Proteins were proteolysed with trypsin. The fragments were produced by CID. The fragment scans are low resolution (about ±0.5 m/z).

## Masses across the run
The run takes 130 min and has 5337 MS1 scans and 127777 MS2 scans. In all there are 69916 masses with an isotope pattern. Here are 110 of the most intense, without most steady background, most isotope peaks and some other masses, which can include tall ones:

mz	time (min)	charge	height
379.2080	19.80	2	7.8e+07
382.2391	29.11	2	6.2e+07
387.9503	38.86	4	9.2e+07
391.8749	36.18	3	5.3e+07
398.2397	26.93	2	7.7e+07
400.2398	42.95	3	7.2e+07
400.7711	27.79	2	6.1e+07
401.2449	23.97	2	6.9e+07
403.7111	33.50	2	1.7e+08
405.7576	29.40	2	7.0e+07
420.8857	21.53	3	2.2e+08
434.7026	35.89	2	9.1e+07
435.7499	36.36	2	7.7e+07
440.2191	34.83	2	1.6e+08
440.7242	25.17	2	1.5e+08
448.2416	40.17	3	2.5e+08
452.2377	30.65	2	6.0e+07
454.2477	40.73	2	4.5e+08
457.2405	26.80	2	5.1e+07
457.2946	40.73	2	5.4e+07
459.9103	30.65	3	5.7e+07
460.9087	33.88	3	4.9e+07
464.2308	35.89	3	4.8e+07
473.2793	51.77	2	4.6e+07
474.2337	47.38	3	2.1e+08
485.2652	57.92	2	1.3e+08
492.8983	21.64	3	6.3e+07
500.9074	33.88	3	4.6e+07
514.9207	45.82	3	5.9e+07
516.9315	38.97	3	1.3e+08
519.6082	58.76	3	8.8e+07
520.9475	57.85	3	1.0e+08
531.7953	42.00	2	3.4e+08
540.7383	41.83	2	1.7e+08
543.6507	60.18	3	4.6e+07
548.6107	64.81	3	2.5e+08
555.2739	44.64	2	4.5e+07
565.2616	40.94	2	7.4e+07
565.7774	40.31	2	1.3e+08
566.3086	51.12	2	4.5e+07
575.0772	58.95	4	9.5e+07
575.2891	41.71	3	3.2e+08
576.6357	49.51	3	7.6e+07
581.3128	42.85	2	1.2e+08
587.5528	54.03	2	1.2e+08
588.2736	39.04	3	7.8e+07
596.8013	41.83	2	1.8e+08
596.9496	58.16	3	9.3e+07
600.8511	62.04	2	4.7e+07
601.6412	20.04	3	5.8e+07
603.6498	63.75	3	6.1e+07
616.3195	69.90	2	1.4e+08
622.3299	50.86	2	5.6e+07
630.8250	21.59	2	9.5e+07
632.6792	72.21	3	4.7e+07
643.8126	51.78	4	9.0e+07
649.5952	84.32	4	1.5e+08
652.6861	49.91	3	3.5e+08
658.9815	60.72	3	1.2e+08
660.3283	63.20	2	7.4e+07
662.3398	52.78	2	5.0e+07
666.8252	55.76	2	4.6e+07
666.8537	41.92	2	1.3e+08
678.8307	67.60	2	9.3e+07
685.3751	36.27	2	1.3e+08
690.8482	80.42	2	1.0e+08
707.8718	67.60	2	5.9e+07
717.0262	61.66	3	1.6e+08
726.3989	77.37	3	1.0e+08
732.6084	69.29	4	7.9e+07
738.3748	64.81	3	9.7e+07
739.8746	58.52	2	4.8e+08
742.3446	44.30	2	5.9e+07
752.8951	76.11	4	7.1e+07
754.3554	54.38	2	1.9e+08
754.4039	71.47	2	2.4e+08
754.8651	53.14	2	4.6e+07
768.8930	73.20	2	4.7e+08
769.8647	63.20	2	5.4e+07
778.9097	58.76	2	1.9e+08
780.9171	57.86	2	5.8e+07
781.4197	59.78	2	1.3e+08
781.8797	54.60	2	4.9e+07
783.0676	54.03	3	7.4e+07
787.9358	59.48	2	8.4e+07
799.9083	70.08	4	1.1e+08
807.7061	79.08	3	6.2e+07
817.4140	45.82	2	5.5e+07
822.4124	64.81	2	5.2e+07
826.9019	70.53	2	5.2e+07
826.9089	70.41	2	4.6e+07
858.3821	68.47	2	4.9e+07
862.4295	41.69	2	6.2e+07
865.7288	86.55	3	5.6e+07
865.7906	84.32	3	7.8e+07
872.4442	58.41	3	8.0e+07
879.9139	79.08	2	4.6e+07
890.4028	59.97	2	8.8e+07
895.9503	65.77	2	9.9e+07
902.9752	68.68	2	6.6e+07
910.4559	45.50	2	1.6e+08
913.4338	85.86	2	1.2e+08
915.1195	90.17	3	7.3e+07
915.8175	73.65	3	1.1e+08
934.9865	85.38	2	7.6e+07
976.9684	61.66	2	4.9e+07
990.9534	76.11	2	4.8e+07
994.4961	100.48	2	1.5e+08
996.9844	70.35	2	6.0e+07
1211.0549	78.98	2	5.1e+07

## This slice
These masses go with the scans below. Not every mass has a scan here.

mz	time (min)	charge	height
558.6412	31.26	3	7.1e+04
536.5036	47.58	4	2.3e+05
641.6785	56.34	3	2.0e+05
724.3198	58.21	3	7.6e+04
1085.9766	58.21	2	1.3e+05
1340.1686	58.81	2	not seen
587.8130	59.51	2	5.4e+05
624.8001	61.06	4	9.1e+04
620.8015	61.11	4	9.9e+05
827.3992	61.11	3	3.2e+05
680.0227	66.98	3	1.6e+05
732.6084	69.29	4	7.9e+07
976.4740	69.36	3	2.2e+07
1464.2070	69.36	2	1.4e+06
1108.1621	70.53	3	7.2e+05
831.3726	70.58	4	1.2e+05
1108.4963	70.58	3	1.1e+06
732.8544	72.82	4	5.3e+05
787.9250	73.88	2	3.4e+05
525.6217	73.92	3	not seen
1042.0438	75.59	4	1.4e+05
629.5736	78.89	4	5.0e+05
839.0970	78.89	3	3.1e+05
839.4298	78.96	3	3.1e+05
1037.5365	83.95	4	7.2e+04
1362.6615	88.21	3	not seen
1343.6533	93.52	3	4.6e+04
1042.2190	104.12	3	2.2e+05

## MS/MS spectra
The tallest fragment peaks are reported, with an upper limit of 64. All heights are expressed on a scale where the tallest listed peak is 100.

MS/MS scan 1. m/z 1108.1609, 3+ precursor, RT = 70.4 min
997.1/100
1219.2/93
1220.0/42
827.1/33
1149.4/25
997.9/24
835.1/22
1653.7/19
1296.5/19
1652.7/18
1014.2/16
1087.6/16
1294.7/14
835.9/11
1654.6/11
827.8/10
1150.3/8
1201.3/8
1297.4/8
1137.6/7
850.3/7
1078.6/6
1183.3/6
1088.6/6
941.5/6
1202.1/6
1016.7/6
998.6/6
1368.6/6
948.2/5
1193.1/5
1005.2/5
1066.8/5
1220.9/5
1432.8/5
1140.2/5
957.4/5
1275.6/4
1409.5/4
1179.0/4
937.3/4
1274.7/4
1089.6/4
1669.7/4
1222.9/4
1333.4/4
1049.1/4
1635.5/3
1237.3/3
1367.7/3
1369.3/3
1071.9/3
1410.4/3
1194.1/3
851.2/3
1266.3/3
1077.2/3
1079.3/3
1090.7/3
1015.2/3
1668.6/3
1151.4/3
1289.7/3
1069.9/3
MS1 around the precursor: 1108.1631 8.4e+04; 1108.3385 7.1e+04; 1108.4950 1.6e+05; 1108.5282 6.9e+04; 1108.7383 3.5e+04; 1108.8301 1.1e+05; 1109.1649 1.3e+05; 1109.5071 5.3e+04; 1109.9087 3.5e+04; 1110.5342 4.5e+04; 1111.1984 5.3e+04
What each peak is: 850.3: y8, 937.3: y9 +S, 1149.4: y11 +PD, 1296.5: y12 +F, 1409.5: y13 +I, 1669.7: y15 +PY, 835.1: y15^2+, 1016.7: y18^2+ +HPQ, 1137.6: y20^2+ +NQ, 1201.3: y21^2+ +Q, 1294.7: y22^2+ +W, 1432.8: y24^2+ +EF, 827.8: b13^2+, 957.4: b15^2+ +PY, 1014.2: b16^2+ +I, 1087.6: b17^2+ +F, 1652.7: y15-NH3, 851.2: y8 iso1, 1150.3: y11 iso1, 1297.4: y12 iso1
Best match: EAEEEFWQNQHPQPYIFPDSPGGTSFER, fairly confident, 90%

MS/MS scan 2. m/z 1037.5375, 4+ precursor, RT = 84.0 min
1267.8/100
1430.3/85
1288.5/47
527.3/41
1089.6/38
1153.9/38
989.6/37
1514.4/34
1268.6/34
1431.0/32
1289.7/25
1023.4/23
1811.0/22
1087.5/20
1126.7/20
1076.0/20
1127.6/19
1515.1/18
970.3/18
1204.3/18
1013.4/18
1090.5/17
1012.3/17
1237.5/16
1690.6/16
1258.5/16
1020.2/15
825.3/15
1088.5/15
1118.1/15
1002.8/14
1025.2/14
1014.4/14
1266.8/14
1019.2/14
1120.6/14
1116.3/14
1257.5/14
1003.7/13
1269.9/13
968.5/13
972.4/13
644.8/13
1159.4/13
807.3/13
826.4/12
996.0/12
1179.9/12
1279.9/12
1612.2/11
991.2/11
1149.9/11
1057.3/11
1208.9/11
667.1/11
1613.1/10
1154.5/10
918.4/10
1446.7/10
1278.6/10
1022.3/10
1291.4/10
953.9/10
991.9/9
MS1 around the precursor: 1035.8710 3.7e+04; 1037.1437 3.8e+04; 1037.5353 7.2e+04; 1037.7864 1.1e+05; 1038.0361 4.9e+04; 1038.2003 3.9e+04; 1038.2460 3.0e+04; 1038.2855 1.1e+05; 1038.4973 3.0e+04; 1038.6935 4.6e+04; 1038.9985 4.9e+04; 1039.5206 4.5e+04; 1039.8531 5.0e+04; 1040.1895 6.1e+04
What each peak is: 527.3: y5, 825.3: y8 +GLQ, 1023.4: y10 +VV, 1120.6: y11 +P, 1288.5: y13 +PA, 644.8: y13^2+, 1013.4: y28^3+, 1257.5: b11, 968.5: b17^2+, 1089.6: b19^2+ +LE, 1267.8: b22^2+ +PMQ, 1430.3: b25^2+ +PEV, 953.9: b25^3+, 1514.4: b27^2+ +PA, 1612.2: b29^2+ +PV, 1690.6: b31^2+ +VG, 1811.0: b33^2+ +LQ, 667.1: b6-H2O, 1022.3: b9-NH3, 807.3: y8-H2O or y16^2+
Best match: (pyro)-QLMEEAKEPAFPELKPNLEPMQPEVPAPVVGLQPPASR, fairly confident, 90%

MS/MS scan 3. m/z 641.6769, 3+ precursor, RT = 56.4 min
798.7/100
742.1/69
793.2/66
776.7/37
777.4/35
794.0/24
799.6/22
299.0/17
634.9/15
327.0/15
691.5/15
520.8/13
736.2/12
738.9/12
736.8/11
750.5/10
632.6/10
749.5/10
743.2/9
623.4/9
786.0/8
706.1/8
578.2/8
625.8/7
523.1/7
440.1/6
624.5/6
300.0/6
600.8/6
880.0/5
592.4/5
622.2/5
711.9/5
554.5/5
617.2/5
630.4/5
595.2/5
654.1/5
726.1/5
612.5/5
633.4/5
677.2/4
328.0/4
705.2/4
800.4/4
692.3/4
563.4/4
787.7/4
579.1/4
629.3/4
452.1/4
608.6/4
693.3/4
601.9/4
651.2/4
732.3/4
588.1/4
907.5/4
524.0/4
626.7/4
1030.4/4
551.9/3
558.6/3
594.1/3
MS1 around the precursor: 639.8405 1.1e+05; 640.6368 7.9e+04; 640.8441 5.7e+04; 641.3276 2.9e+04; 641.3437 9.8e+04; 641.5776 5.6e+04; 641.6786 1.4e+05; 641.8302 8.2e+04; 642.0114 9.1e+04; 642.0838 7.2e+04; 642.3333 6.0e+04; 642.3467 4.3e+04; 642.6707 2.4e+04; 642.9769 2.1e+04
What each peak is: none
Best match: no reliable match

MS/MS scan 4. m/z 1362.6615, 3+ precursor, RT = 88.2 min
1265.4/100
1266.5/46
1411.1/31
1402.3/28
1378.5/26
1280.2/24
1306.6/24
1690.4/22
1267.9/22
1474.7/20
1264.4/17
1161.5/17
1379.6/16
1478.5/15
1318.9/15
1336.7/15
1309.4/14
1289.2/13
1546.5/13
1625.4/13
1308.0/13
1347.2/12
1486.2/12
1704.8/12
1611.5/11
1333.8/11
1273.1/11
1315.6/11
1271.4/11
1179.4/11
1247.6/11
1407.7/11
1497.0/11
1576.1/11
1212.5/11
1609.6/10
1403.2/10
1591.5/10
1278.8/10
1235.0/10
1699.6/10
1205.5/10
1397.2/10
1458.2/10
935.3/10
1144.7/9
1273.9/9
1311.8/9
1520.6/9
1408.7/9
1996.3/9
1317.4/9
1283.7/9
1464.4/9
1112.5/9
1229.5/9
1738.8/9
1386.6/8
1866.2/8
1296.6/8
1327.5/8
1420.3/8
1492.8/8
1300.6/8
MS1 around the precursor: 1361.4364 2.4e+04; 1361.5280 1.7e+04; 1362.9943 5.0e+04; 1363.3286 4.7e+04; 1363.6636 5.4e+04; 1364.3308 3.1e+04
What each peak is: 1265.4: y11, 1378.5: y12 +L, 1576.1: y28^2+, 1690.4: y30^2+ +DI, 935.3: b9, 1161.5: b11 +LI, 1704.8: b16, 1205.5: b22^2+, 1411.1: b26^2+, 1386.6: b13-H2O, 1289.2: b24-H2O^2+, 1402.3: b26-H2O^2+, 1266.5: y11 iso1, 1379.6: y12 iso1
Best match: AYSGSQIDILIDQGKDDEFLSNGQLLPDNFIAAC(cam)TEK, tentative, 60%

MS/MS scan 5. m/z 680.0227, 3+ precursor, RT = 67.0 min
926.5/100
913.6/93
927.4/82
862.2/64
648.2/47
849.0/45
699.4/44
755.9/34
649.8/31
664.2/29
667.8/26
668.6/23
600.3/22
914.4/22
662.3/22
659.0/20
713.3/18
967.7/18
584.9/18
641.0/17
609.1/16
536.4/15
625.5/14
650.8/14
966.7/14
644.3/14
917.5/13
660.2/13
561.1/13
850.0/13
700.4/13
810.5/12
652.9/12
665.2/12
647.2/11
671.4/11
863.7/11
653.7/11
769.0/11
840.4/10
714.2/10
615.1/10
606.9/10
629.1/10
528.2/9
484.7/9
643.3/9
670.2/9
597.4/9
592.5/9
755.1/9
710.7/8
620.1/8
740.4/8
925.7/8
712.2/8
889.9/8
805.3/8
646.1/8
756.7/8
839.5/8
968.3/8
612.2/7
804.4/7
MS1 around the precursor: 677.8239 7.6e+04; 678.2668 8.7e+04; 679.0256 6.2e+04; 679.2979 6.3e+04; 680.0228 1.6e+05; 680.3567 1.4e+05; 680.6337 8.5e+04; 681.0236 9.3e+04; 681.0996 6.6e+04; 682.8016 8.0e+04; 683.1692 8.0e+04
What each peak is: 699.4: y6, 968.3: y9 +GPD, 484.7: y9^2+, 649.8: y12^2+ +VQC, 755.9: y14^2+ +IV, 849.0: y15^2+ +W, 913.6: y16^2+ +E, 528.2: b4, 740.4: b6 +IV, 839.5: b7 +V, 967.7: b8 +Q, 600.3: y5 or y11^2+, 700.4: y6 iso1
Best match: LVEWIVVQCGPDVGRPDR, confident, 99%

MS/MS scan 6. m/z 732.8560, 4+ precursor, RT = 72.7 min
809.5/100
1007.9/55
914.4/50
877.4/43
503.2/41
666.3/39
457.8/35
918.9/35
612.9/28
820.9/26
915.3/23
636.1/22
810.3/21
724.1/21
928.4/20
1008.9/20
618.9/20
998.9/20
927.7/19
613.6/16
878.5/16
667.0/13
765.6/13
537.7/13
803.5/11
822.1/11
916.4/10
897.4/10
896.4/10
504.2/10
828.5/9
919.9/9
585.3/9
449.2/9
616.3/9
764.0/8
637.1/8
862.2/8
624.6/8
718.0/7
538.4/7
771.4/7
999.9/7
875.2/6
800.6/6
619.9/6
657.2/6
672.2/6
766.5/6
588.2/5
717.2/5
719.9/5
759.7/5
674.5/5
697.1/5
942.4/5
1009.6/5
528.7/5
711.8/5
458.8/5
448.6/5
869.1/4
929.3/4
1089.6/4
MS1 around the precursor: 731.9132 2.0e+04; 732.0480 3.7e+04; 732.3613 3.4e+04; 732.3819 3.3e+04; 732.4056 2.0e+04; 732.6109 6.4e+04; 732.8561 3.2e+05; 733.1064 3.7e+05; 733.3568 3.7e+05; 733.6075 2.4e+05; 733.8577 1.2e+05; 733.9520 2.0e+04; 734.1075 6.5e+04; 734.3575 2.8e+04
What each peak is: 503.2: y5, 616.3: y6 +L, 914.4: y9 +PSN, 457.8: y9^2+, 537.7: y10^2+ +C(cam), 942.4: b8, 771.4: b13^2+, 820.9: b14^2+ +V, 877.4: b15^2+ +L, 1007.9: b17^2+ +TC(cam), 828.5: b22^3+, 809.5: b21^3+ or b7-H2O, 918.9: b25^3+ or b16-H2O^2+, 928.4: b16^2+ or y24-H2O^3+, 504.2: y5 iso1, 915.3: y9 iso1
Best match: AGHPFMWN(deam)EHLGYVLTC(cam)PSNLGTGLR, leaning, 70%

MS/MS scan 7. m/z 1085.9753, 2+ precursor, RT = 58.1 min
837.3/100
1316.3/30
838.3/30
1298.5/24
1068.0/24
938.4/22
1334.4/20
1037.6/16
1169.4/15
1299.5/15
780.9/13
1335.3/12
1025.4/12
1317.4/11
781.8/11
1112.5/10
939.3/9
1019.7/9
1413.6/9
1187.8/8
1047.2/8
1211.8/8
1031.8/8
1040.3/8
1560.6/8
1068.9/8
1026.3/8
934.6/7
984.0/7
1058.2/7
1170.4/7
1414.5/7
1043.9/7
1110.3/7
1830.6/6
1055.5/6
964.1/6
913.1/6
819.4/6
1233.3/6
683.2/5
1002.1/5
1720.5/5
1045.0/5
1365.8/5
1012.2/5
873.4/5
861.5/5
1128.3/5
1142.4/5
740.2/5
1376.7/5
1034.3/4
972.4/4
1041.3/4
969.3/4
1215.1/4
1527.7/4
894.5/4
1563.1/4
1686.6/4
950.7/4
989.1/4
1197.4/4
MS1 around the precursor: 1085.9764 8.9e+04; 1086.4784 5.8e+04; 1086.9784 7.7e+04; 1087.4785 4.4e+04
What each peak is: 683.2: y7, 837.3: y9 +PG, 938.4: y10 +T, 1025.4: y11 +S, 1112.5: y12 +S, 1169.4: y13 +G, 1298.5: y14 +E, 1413.6: y15 +D, 1560.6: y16 +F, 780.9: y16^2+, 873.4: b7, 1233.3: b11, 1334.4: b12 +T, 1686.6: b16, 1830.6: b18 +SG, 819.4: y9-H2O, 1128.3: b10-H2O, 1316.3: b12-H2O, 838.3: y9 iso1, 939.3: y10 iso1, 1026.3: y11 iso1, 1170.4: y13 iso1, 1299.5: y14 iso1, 1317.4: b12-H2O iso1, 1335.3: b12 iso1, 1414.5: y15 iso1
Best match: TAMFC(cam)FDEGSSTPGPTSGPPK, confident, 99%

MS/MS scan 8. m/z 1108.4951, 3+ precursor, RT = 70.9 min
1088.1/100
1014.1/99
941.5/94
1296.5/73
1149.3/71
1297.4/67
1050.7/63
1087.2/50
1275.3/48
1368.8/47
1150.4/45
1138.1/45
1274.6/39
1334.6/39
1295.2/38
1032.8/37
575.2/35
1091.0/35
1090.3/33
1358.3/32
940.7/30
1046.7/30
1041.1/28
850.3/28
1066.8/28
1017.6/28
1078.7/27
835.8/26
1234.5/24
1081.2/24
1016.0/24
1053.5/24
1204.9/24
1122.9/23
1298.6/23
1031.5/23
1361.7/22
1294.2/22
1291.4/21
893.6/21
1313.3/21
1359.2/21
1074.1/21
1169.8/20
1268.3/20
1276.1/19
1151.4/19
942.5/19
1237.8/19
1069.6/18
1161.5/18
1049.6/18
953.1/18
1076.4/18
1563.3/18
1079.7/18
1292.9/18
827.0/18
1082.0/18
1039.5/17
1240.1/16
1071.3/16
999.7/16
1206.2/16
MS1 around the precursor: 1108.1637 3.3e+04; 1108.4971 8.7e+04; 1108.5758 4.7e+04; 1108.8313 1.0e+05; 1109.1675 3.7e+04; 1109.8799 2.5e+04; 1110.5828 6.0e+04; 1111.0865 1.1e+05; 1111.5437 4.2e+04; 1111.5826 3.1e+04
What each peak is: 850.3: y8, 1149.3: y11 +PDS, 575.2: y11^2+, 1296.5: y12 +F, 835.8: y15^2+ +PYI, 1138.1: y20^2+, 1295.2: y22^2+ +WQ, 1368.8: y23^2+ +F, 1088.1: b17^2+, 1237.8: b20^2+ +PDS, 1150.4: y11 iso1, 1297.4: y12 iso1
Best match: EAEEEFWQN(deam)QHPQPYIFPDSPGGTSFER, doubtful, 25%; else EAEEEFWQNQ(deam)HPQPYIFPDSPGGTSFER, doubtful, 25%; else EAEEEFWQNQHPQ(deam)PYIFPDSPGGTSFER, doubtful, 20%; else EAEEEFWQNQHPQPYIFPDSPGGTSFER picked at isotope +1, doubtful, 15%

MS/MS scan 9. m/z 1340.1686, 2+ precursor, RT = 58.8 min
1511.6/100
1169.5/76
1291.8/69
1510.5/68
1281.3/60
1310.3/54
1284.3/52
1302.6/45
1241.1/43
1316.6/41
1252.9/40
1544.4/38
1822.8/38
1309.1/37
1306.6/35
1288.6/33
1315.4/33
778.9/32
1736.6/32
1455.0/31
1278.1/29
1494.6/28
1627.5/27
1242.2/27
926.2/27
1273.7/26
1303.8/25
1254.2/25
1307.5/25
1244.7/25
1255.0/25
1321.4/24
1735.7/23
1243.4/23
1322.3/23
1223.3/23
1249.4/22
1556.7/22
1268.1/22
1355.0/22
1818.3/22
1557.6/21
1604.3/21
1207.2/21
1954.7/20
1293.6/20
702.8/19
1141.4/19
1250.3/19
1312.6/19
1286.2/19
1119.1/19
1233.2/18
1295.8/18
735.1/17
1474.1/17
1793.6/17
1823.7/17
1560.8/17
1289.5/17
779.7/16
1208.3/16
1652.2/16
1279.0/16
What each peak is: 1316.6: y12, 1510.5: y14 +PP, 1735.7: y16 +PQ, 1822.8: y17 +S, 1169.5: y11 or b10, 1823.7: y17 iso1
Best match: (ac)-TEKEVVESPQPPFPGETPQSGLQR, fairly confident, 90%

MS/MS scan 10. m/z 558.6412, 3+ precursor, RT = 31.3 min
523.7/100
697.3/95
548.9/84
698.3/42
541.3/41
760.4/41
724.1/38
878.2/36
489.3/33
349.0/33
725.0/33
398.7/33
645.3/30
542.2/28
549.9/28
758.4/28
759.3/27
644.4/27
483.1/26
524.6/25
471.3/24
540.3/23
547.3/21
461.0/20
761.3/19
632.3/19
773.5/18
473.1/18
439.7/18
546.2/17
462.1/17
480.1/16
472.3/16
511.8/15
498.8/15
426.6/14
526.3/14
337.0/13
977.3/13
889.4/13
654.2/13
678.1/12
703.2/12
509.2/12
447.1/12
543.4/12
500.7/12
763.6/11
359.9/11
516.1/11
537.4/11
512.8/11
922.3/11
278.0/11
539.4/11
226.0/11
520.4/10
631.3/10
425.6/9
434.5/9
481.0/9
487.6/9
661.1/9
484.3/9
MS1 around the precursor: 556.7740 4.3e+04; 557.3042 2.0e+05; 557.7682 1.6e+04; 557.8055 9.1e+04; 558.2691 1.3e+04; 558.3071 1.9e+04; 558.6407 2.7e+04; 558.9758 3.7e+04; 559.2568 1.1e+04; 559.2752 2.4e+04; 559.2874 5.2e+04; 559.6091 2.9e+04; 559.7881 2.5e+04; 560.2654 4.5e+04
What each peak is: 471.3: y4, 697.3: y6 +PE, 349.0: y6^2+, 398.7: y7^2+ +V, 498.8: y9^2+ +AE, 773.5: y14^2+, 226.0: b2 +KP, 678.1: b6, 878.2: b8 +AE, 439.7: b8^2+, 977.3: b9 +V, 489.3: b9^2+, 337.0: b3-H2O, 698.3: y6 iso1
Best match: KPEPPEAEVPEVPKK, confident, 99%

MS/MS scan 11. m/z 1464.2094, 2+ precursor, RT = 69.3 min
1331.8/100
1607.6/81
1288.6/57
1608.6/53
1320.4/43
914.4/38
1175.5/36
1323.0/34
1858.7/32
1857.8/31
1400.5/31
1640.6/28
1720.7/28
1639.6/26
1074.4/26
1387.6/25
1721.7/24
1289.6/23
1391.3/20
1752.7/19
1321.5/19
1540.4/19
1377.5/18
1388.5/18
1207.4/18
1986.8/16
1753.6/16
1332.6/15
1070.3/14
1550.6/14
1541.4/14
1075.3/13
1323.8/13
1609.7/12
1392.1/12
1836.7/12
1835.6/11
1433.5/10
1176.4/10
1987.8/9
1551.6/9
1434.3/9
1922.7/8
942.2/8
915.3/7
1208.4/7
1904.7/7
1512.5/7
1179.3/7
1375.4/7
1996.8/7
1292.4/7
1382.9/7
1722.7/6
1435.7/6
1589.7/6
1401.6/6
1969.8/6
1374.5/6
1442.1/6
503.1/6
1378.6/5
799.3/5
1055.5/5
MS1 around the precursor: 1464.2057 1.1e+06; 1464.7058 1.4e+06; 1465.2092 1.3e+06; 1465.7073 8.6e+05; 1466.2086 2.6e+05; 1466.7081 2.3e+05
What each peak is: 503.1: y5, 914.4: y9, 1074.4: y10 +C(cam), 1175.5: y11 +T, 1288.6: y12 +L, 1387.6: y13 +V, 1550.6: y14 +Y, 1607.6: y15 +G, 1720.7: y16 +L, 1857.8: y17 +H, 1986.8: y18 +E, 1331.8: y23^2+, 1400.5: y24^2+ +H, 1070.3: b9, 1207.4: b10 +H, 1320.4: b11 +L, 1377.5: b12 +G, 1540.4: b13 +Y, 1639.6: b14 +V, 1752.7: b15 +L, 1589.7: y15-H2O, 1969.8: y18-NH3, 1996.8: b17-NH3, 1179.3: a10, 1292.4: a11, 1512.5: a13, 915.3: y9 iso1, 1075.3: y10 iso1, 1176.4: y11 iso1, 1208.4: b10 iso1, 1289.6: y12 iso1, 1321.5: b11 iso1, 1378.6: b12 iso1, 1388.5: y13 iso1, 1541.4: b13 iso1, 1551.6: y14 iso1, 1608.6: y15 iso1, 1640.6: b14 iso1, 1721.7: y16 iso1, 1753.6: b15 iso1, 1858.7: y17 iso1, 1987.8: y18 iso1
Best match: AGHPFMWNEHLGYVLTC(cam)PSNLGTGLR, confident, 99%

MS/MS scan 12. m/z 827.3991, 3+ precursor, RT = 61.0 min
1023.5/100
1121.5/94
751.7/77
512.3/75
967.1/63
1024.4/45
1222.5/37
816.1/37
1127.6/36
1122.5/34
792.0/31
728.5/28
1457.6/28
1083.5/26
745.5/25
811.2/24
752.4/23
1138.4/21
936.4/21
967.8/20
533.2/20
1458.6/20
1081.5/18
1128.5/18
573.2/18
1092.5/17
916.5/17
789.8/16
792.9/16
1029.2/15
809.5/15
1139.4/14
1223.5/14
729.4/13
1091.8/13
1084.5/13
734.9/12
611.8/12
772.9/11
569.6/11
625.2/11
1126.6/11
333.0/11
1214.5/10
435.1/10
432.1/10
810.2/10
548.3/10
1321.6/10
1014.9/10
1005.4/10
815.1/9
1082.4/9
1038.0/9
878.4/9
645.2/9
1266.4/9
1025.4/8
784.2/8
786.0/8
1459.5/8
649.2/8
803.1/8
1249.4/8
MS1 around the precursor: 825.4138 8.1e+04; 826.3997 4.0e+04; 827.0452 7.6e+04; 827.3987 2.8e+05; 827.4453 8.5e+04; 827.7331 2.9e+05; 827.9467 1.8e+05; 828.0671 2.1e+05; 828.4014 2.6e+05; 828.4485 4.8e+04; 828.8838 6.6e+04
What each peak is: 811.2: y6, 512.3: y8^2+ +PD, 1138.4: y9 +D, 569.6: y9^2+, 1266.4: y10 +Q, 772.9: y12^2+ +FM, 916.5: y15^2+ +GTE, 967.1: y16^2+ +T, 645.2: y16^3+, 1092.5: y18^2+ +HL, 1127.6: y19^2+ +A, 789.8: y20^3+ +L, 435.1: b4, 548.3: b5 +L, 649.2: b6 +T, 936.4: b9 +GTE, 1083.5: b10 +F, 1214.5: b11 +M, 1457.6: b13 +QD, 1038.0: b18^2+, 1005.4: y8-H2O, 1249.4: y10-NH3, 533.2: b10-H2O^2+, 1023.5: y8 or y17^2+, 1084.5: b10 iso1, 1139.4: y9 iso1, 1458.6: b13 iso1
Best match: ILAHLTGTEFMQDPDEEFMKK, confident, 99%

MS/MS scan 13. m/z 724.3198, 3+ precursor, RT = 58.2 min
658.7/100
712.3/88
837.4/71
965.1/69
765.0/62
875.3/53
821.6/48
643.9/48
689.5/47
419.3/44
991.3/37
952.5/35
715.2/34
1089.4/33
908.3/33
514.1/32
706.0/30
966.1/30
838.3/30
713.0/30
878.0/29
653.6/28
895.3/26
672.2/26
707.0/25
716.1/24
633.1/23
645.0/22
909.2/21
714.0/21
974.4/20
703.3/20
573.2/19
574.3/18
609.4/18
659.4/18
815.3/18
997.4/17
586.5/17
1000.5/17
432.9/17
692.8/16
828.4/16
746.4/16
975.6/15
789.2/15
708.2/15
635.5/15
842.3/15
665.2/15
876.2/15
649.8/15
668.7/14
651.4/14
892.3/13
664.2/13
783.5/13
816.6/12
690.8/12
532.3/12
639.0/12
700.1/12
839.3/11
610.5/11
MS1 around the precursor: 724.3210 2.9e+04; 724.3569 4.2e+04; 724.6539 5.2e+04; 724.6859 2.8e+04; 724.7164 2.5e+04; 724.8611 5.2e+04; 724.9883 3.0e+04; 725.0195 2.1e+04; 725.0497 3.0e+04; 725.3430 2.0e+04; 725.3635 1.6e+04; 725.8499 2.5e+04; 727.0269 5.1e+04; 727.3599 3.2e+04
What each peak is: 586.5: y6, 837.4: y9 +PGP, 419.3: y9^2+, 649.8: y14^2+, 658.7: b12-H2O^2+, 838.3: y9 iso1
Best match: TAMFC(cam)FDEGSSTPGPTSGPPK, tentative, 60%

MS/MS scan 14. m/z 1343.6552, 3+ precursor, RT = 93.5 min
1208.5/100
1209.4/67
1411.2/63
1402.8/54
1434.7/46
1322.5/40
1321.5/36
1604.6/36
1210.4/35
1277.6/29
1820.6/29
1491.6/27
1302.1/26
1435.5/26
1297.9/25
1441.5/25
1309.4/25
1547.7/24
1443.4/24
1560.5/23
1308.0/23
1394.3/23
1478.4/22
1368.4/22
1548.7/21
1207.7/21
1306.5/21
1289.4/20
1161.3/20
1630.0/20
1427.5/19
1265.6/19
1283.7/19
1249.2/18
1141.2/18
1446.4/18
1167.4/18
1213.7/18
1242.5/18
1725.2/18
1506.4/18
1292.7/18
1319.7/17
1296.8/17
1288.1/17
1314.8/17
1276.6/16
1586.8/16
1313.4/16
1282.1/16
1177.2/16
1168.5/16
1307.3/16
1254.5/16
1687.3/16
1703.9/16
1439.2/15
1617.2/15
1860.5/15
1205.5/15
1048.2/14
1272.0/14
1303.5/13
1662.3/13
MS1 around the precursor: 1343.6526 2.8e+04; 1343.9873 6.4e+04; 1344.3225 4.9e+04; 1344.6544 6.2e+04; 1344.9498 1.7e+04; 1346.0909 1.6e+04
What each peak is: 1208.5: y11, 1321.5: y12 +L, 1820.6: y17, 1313.4: y24^2+, 1547.7: y28^2+, 1604.6: y29^2+ +I, 1276.6: b12, 1205.5: b22^2+, 1297.9: b24^2+ +GQ, 1411.2: b26^2+ +LL, 1434.7: y13 or y26^2+, 1209.4: y11 iso1
Best match: AYSGSQIDILIDQGKDDEFLSNGQLLPDNFIAACTEK, fairly confident, 90%

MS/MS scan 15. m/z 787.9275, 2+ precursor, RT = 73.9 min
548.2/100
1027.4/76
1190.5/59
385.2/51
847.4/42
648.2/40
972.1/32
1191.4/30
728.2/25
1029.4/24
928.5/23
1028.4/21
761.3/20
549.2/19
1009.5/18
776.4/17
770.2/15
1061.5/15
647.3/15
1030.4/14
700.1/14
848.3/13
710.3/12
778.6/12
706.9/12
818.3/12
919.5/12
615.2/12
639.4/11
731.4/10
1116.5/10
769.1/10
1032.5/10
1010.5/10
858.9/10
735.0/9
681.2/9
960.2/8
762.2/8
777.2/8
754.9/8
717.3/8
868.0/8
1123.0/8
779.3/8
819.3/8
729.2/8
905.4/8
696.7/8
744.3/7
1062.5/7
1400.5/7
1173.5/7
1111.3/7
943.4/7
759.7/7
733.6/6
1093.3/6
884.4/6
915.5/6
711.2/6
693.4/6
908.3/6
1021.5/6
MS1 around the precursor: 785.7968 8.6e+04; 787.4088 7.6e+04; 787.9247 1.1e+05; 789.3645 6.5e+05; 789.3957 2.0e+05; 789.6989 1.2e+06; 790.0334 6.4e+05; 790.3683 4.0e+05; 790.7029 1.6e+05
What each peak is: 548.2: y4, 647.3: y5 +V, 776.4: y6 +E, 847.4: y7 +A, 1061.5: y9 +TI, 615.2: b6, 728.2: b7 +I, 928.5: b9 +AE, 1027.4: b10 +V, 1400.5: b13 +YPI, 943.4: y8-NH3, 710.3: b7-H2O, 1009.5: b10-H2O, 385.2: y3 or b4, 1190.5: y10 or b11, 549.2: y4 iso1, 711.2: b7-H2O iso1, 729.2: b7 iso1, 777.2: y6 iso1, 848.3: y7 iso1, 1010.5: b10-H2O iso1, 1028.4: b10 iso1, 1062.5: y9 iso1
Best match: GIDVETIAEVYPIR, confident, 99%

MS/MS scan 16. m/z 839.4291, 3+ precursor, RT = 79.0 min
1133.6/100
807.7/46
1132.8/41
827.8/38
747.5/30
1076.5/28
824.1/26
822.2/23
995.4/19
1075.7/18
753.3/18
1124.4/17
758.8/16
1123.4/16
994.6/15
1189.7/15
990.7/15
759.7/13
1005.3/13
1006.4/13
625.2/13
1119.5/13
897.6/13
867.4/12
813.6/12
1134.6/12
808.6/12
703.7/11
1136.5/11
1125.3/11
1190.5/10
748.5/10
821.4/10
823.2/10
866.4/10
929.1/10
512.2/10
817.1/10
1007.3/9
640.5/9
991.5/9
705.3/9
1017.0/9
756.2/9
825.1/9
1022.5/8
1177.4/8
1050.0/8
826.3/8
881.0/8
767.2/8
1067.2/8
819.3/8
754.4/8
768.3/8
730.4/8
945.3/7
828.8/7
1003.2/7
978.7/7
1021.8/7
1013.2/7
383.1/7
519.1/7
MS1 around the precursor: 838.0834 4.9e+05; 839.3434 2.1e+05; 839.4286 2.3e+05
What each peak is: 383.1: y3 +HAR, 512.2: y4 +E, 625.2: y5 +L, 753.3: y6 +Q, 866.4: y7 +L, 995.4: y8 +E, 1123.4: y9 +Q, 994.6: y16^2+, 1076.5: y17^2+ +Y, 1132.8: y18^2+ +N, 1189.7: y19^2+ +L, 640.5: b10^2+, 756.2: b6 or y12^2+, 754.4: y6 iso1
Best match: HLNYVEFTQFLQELQLEHAR picked at isotope +1, tentative, 55%; else HLNYVEFTQFLQ(deam)ELQLEHAR, doubtful, 30%

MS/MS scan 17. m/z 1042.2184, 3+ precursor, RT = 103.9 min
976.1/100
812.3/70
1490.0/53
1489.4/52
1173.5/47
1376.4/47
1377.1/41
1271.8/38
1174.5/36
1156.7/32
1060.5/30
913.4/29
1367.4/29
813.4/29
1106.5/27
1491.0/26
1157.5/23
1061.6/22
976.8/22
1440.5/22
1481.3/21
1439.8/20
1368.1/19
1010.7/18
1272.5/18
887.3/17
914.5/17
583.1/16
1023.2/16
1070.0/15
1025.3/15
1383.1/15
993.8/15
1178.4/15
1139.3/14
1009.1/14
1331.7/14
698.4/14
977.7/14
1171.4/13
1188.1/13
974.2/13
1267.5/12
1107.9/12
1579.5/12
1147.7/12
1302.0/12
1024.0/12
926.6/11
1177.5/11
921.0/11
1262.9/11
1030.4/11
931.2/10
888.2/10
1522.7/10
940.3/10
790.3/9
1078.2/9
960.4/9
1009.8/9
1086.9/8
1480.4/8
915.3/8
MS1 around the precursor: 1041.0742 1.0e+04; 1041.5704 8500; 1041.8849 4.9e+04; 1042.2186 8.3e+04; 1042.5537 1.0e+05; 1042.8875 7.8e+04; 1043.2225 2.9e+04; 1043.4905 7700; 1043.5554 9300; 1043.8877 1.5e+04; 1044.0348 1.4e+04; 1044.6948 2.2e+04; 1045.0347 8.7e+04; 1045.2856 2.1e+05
What each peak is: 698.4: y6, 812.3: y7 +N, 913.4: y8 +T, 1060.5: y9 +F, 1173.5: y10 +I, 1272.5: y11 +V, 974.2: y19^2+, 1376.4: y27^2+, 583.1: b6, 1106.5: b11, 1177.5: b12 +A, 1522.7: b16, 790.3: b17^2+ +G, 926.6: b20^2+ +GSQ, 976.1: b21^2+ +V, 1156.7: b24^2+ +IFT, 1383.1: b28^2+, 1439.8: b29^2+ +I, 1489.4: b30^2+ +V, 813.4: y7 iso1, 914.5: y8 iso1, 1061.6: y9 iso1, 1174.5: y10 iso1
Best match: DGSIPLPAEILAGGC(cam)AGGSQVIFTNPLEIVK picked at isotope +1, fairly confident, 90%

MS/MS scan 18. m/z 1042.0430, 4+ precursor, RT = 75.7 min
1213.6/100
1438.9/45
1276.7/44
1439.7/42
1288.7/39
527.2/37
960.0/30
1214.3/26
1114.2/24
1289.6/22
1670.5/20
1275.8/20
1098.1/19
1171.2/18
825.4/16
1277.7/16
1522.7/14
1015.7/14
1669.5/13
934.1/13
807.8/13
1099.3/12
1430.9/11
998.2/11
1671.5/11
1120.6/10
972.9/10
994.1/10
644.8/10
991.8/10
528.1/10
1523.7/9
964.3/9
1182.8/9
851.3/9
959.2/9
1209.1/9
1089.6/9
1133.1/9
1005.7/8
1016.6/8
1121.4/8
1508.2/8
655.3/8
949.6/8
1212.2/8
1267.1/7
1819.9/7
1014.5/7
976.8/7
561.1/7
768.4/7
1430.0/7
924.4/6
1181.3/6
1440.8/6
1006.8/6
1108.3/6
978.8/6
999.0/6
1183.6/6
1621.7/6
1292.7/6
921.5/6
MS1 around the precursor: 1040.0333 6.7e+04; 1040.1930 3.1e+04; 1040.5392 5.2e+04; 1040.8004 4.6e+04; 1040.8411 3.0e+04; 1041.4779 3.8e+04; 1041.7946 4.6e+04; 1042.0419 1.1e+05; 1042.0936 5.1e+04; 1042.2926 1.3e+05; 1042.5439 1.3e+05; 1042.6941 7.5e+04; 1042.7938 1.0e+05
What each peak is: 527.2: y5, 655.3: y6 +Q, 768.4: y7 +L, 825.4: y8 +G, 924.4: y9 +V, 1120.6: y11 +PV, 561.1: y11^2+, 1288.7: y13 +PA, 644.8: y13^2+, 964.3: y27^3+, 959.2: b8, 1438.9: b25^2+, 960.0: b25^3+, 991.8: b26^3+ +P, 1522.7: b27^2+ +A, 1015.7: b27^3+, 1670.5: b30^2+ +PVV, 1114.2: b30^3+, 1133.1: b31^3+ +G, 1213.6: b33^3+ +LQ, 807.8: b14^2+ or y16^2+, 851.3: y24^3+ or b22^3+, 528.1: y5 iso1, 1121.4: y11 iso1, 1289.6: y13 iso1
Best match: QLMEEAKEPAFPELKPNLEPMQPEVPAPVVGLQPPASR picked at isotope +1, fairly confident, 85%

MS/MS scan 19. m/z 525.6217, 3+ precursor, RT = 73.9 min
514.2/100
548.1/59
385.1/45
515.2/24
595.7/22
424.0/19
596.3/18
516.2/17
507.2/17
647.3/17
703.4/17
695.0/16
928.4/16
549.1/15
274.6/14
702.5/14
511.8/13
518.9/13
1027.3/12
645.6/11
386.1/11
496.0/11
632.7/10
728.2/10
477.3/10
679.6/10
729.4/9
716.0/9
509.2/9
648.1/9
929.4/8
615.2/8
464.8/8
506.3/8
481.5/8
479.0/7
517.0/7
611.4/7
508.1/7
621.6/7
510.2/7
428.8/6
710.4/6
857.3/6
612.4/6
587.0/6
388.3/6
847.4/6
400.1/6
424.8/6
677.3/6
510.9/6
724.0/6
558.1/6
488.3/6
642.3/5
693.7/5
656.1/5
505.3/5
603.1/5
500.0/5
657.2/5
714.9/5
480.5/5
The same neutral mass as scan 15, in a different charge state and at about the same time. Shared peaks include that scan's b6, b7, b9, b10, y4, y5 and y7.
What each peak is: 548.1: y4, 274.6: y4^2+, 647.3: y5 +V, 847.4: y7 +AE, 424.0: y7^2+, 645.6: y11^2+, 703.4: y12^2+ +D, 615.2: b6, 728.2: b7 +I, 400.1: b8^2+ +A, 928.4: b9 +E, 464.8: b9^2+, 1027.3: b10 +V, 385.1: y3 or b4, 514.2: b5 or b10^2+, 595.7: y10^2+ or b11^2+, 549.1: y4 iso1, 929.4: b9 iso1
Best match: GIDVETIAEVYPIR, confident, 99%

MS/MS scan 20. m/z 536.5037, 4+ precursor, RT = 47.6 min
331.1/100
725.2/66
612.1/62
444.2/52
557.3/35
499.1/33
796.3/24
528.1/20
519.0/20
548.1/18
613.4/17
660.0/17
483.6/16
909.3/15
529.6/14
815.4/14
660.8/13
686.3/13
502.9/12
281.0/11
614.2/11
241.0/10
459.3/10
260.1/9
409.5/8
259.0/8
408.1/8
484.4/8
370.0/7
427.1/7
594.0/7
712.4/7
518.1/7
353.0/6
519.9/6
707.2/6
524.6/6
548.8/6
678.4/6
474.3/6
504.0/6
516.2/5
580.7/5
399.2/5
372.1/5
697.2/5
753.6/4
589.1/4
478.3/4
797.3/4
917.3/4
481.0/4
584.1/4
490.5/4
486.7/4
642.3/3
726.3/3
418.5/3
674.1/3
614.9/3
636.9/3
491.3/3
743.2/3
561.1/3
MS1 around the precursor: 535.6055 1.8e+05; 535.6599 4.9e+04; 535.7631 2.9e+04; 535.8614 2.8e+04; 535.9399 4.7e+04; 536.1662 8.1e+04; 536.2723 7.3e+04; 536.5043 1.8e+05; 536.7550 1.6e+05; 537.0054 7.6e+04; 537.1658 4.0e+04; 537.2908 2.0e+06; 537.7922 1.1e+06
What each peak is: 612.1: y5, 725.2: y6 +L, 483.6: y8^2+ +IQ, 548.1: y9^2+ +E, 614.2: y10^2+ +M, 409.5: y10^3+, 678.4: y11^2+ +E, 260.1: b2 +KM, 561.1: b5 +EGD, 281.0: b5^2+, 674.1: b6 +L, 917.3: b8 +NE, 459.3: b8^2+, 524.6: b9^2+ +M, 707.2: y6-H2O, 726.3: y6 iso1
Best match: KMEGDLNEMEIQLNHAN(deam)R, tentative, 60%; else KMEGDLNEMEIQLN(deam)HANR, doubtful, 30%

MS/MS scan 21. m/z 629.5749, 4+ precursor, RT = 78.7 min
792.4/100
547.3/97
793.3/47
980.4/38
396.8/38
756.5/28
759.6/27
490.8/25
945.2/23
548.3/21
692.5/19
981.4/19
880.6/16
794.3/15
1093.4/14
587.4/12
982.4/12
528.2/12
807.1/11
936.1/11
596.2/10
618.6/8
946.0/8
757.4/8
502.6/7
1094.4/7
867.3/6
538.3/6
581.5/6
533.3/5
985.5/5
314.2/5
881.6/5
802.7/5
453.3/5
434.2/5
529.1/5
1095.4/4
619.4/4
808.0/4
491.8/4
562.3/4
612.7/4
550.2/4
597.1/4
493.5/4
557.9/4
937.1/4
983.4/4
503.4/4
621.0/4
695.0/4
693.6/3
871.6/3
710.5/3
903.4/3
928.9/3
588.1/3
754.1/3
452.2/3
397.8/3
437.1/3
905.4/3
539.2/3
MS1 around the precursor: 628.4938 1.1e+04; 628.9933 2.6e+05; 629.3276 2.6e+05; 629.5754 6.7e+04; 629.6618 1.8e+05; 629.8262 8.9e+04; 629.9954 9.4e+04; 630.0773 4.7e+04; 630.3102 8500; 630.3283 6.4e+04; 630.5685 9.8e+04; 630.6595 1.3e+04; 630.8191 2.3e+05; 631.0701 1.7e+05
What each peak is: 692.5: y11^2+, 807.1: y13^2+ +TQ, 880.6: y14^2+ +F, 587.4: y14^3+, 945.2: y15^2+ +E, 528.2: b4, 903.4: b7 +VEF, 936.1: y15-H2O^2+, 756.5: b6 or y12^2+, 529.1: b4 iso1
Best match: HLNYVEFTQFLQELQLEHAR, confident, 99%

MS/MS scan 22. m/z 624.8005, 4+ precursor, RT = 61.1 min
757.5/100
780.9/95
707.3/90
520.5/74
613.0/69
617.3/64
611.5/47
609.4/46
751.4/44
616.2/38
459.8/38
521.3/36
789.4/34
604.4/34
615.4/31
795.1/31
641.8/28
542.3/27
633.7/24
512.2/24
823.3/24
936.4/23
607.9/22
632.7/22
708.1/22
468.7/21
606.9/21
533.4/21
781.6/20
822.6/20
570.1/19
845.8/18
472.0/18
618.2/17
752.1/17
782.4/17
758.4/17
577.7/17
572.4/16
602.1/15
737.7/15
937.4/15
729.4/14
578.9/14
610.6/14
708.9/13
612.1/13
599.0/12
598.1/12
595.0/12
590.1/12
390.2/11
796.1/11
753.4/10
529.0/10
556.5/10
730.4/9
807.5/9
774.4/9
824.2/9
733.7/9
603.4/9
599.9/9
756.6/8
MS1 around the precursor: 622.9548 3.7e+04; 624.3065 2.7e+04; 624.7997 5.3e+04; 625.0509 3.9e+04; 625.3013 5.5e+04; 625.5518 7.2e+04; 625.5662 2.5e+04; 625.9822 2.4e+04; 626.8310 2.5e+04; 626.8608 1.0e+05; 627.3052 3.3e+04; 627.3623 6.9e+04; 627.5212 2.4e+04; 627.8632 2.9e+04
Against scan 12, this peptide measures about 16.00 Da heavier. The peaks in common include that scan's b9. Moved by the same mass, divided by the ion's charge: scan 12's y12^2+ to 780.9, y20^3+ to 795.1.
What each peak is: 641.8: y10^2+, 707.3: y11^2+ +M, 780.9: y12^2+ +F, 757.5: y19^3+, 795.1: y20^3+ +L, 807.5: b8, 936.4: b9 +E, 542.3: b10^2+ +F, 607.9: b11^2+ +M, 729.4: b13^2+ +QD, 937.4: b9 iso1
Best match: ILAHLTGTEFMQDPDEEFM(ox)KK, fairly confident, 95%

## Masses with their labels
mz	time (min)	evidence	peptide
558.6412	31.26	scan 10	KPEPPEAEVPEVPKK
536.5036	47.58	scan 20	KMEGDLNEMEIQLNHAN(deam)R (site uncertain)
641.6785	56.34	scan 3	unassigned
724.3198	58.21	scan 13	TAMFC(cam)FDEGSSTPGPTSGPPK (uncertain)
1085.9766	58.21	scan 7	TAMFC(cam)FDEGSSTPGPTSGPPK
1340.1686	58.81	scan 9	(ac)-TEKEVVESPQPPFPGETPQSGLQR
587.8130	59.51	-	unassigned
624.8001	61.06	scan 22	ILAHLTGTEFMQDPDEEFM(ox)KK
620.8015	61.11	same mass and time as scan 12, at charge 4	ILAHLTGTEFMQDPDEEFMKK
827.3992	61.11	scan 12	ILAHLTGTEFMQDPDEEFMKK
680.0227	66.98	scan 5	LVEWIVVQCGPDVGRPDR
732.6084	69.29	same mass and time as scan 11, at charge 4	AGHPFMWNEHLGYVLTC(cam)PSNLGTGLR
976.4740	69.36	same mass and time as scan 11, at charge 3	AGHPFMWNEHLGYVLTC(cam)PSNLGTGLR
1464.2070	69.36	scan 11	AGHPFMWNEHLGYVLTC(cam)PSNLGTGLR
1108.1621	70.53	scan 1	EAEEEFWQNQHPQPYIFPDSPGGTSFER
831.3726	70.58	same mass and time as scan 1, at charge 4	EAEEEFWQNQHPQPYIFPDSPGGTSFER
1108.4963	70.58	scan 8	EAEEEFWQN(deam)QHPQPYIFPDSPGGTSFER (only a guess)
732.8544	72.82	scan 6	AGHPFMWN(deam)EHLGYVLTC(cam)PSNLGTGLR (uncertain)
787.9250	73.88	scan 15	GIDVETIAEVYPIR
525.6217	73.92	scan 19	GIDVETIAEVYPIR
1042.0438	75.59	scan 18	QLMEEAKEPAFPELKPNLEPMQPEVPAPVVGLQPPASR picked at isotope +1
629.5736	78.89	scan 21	HLNYVEFTQFLQELQLEHAR
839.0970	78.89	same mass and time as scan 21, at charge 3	HLNYVEFTQFLQELQLEHAR
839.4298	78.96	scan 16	HLNYVEFTQFLQELQLEHAR picked at isotope +1 (uncertain)
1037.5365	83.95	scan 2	(pyro)-QLMEEAKEPAFPELKPNLEPMQPEVPAPVVGLQPPASR
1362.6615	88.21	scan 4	AYSGSQIDILIDQGKDDEFLSNGQLLPDNFIAAC(cam)TEK (uncertain)
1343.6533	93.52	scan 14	AYSGSQIDILIDQGKDDEFLSNGQLLPDNFIAACTEK
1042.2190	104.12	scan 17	DGSIPLPAEILAGGC(cam)AGGSQVIFTNPLEIVK picked at isotope +1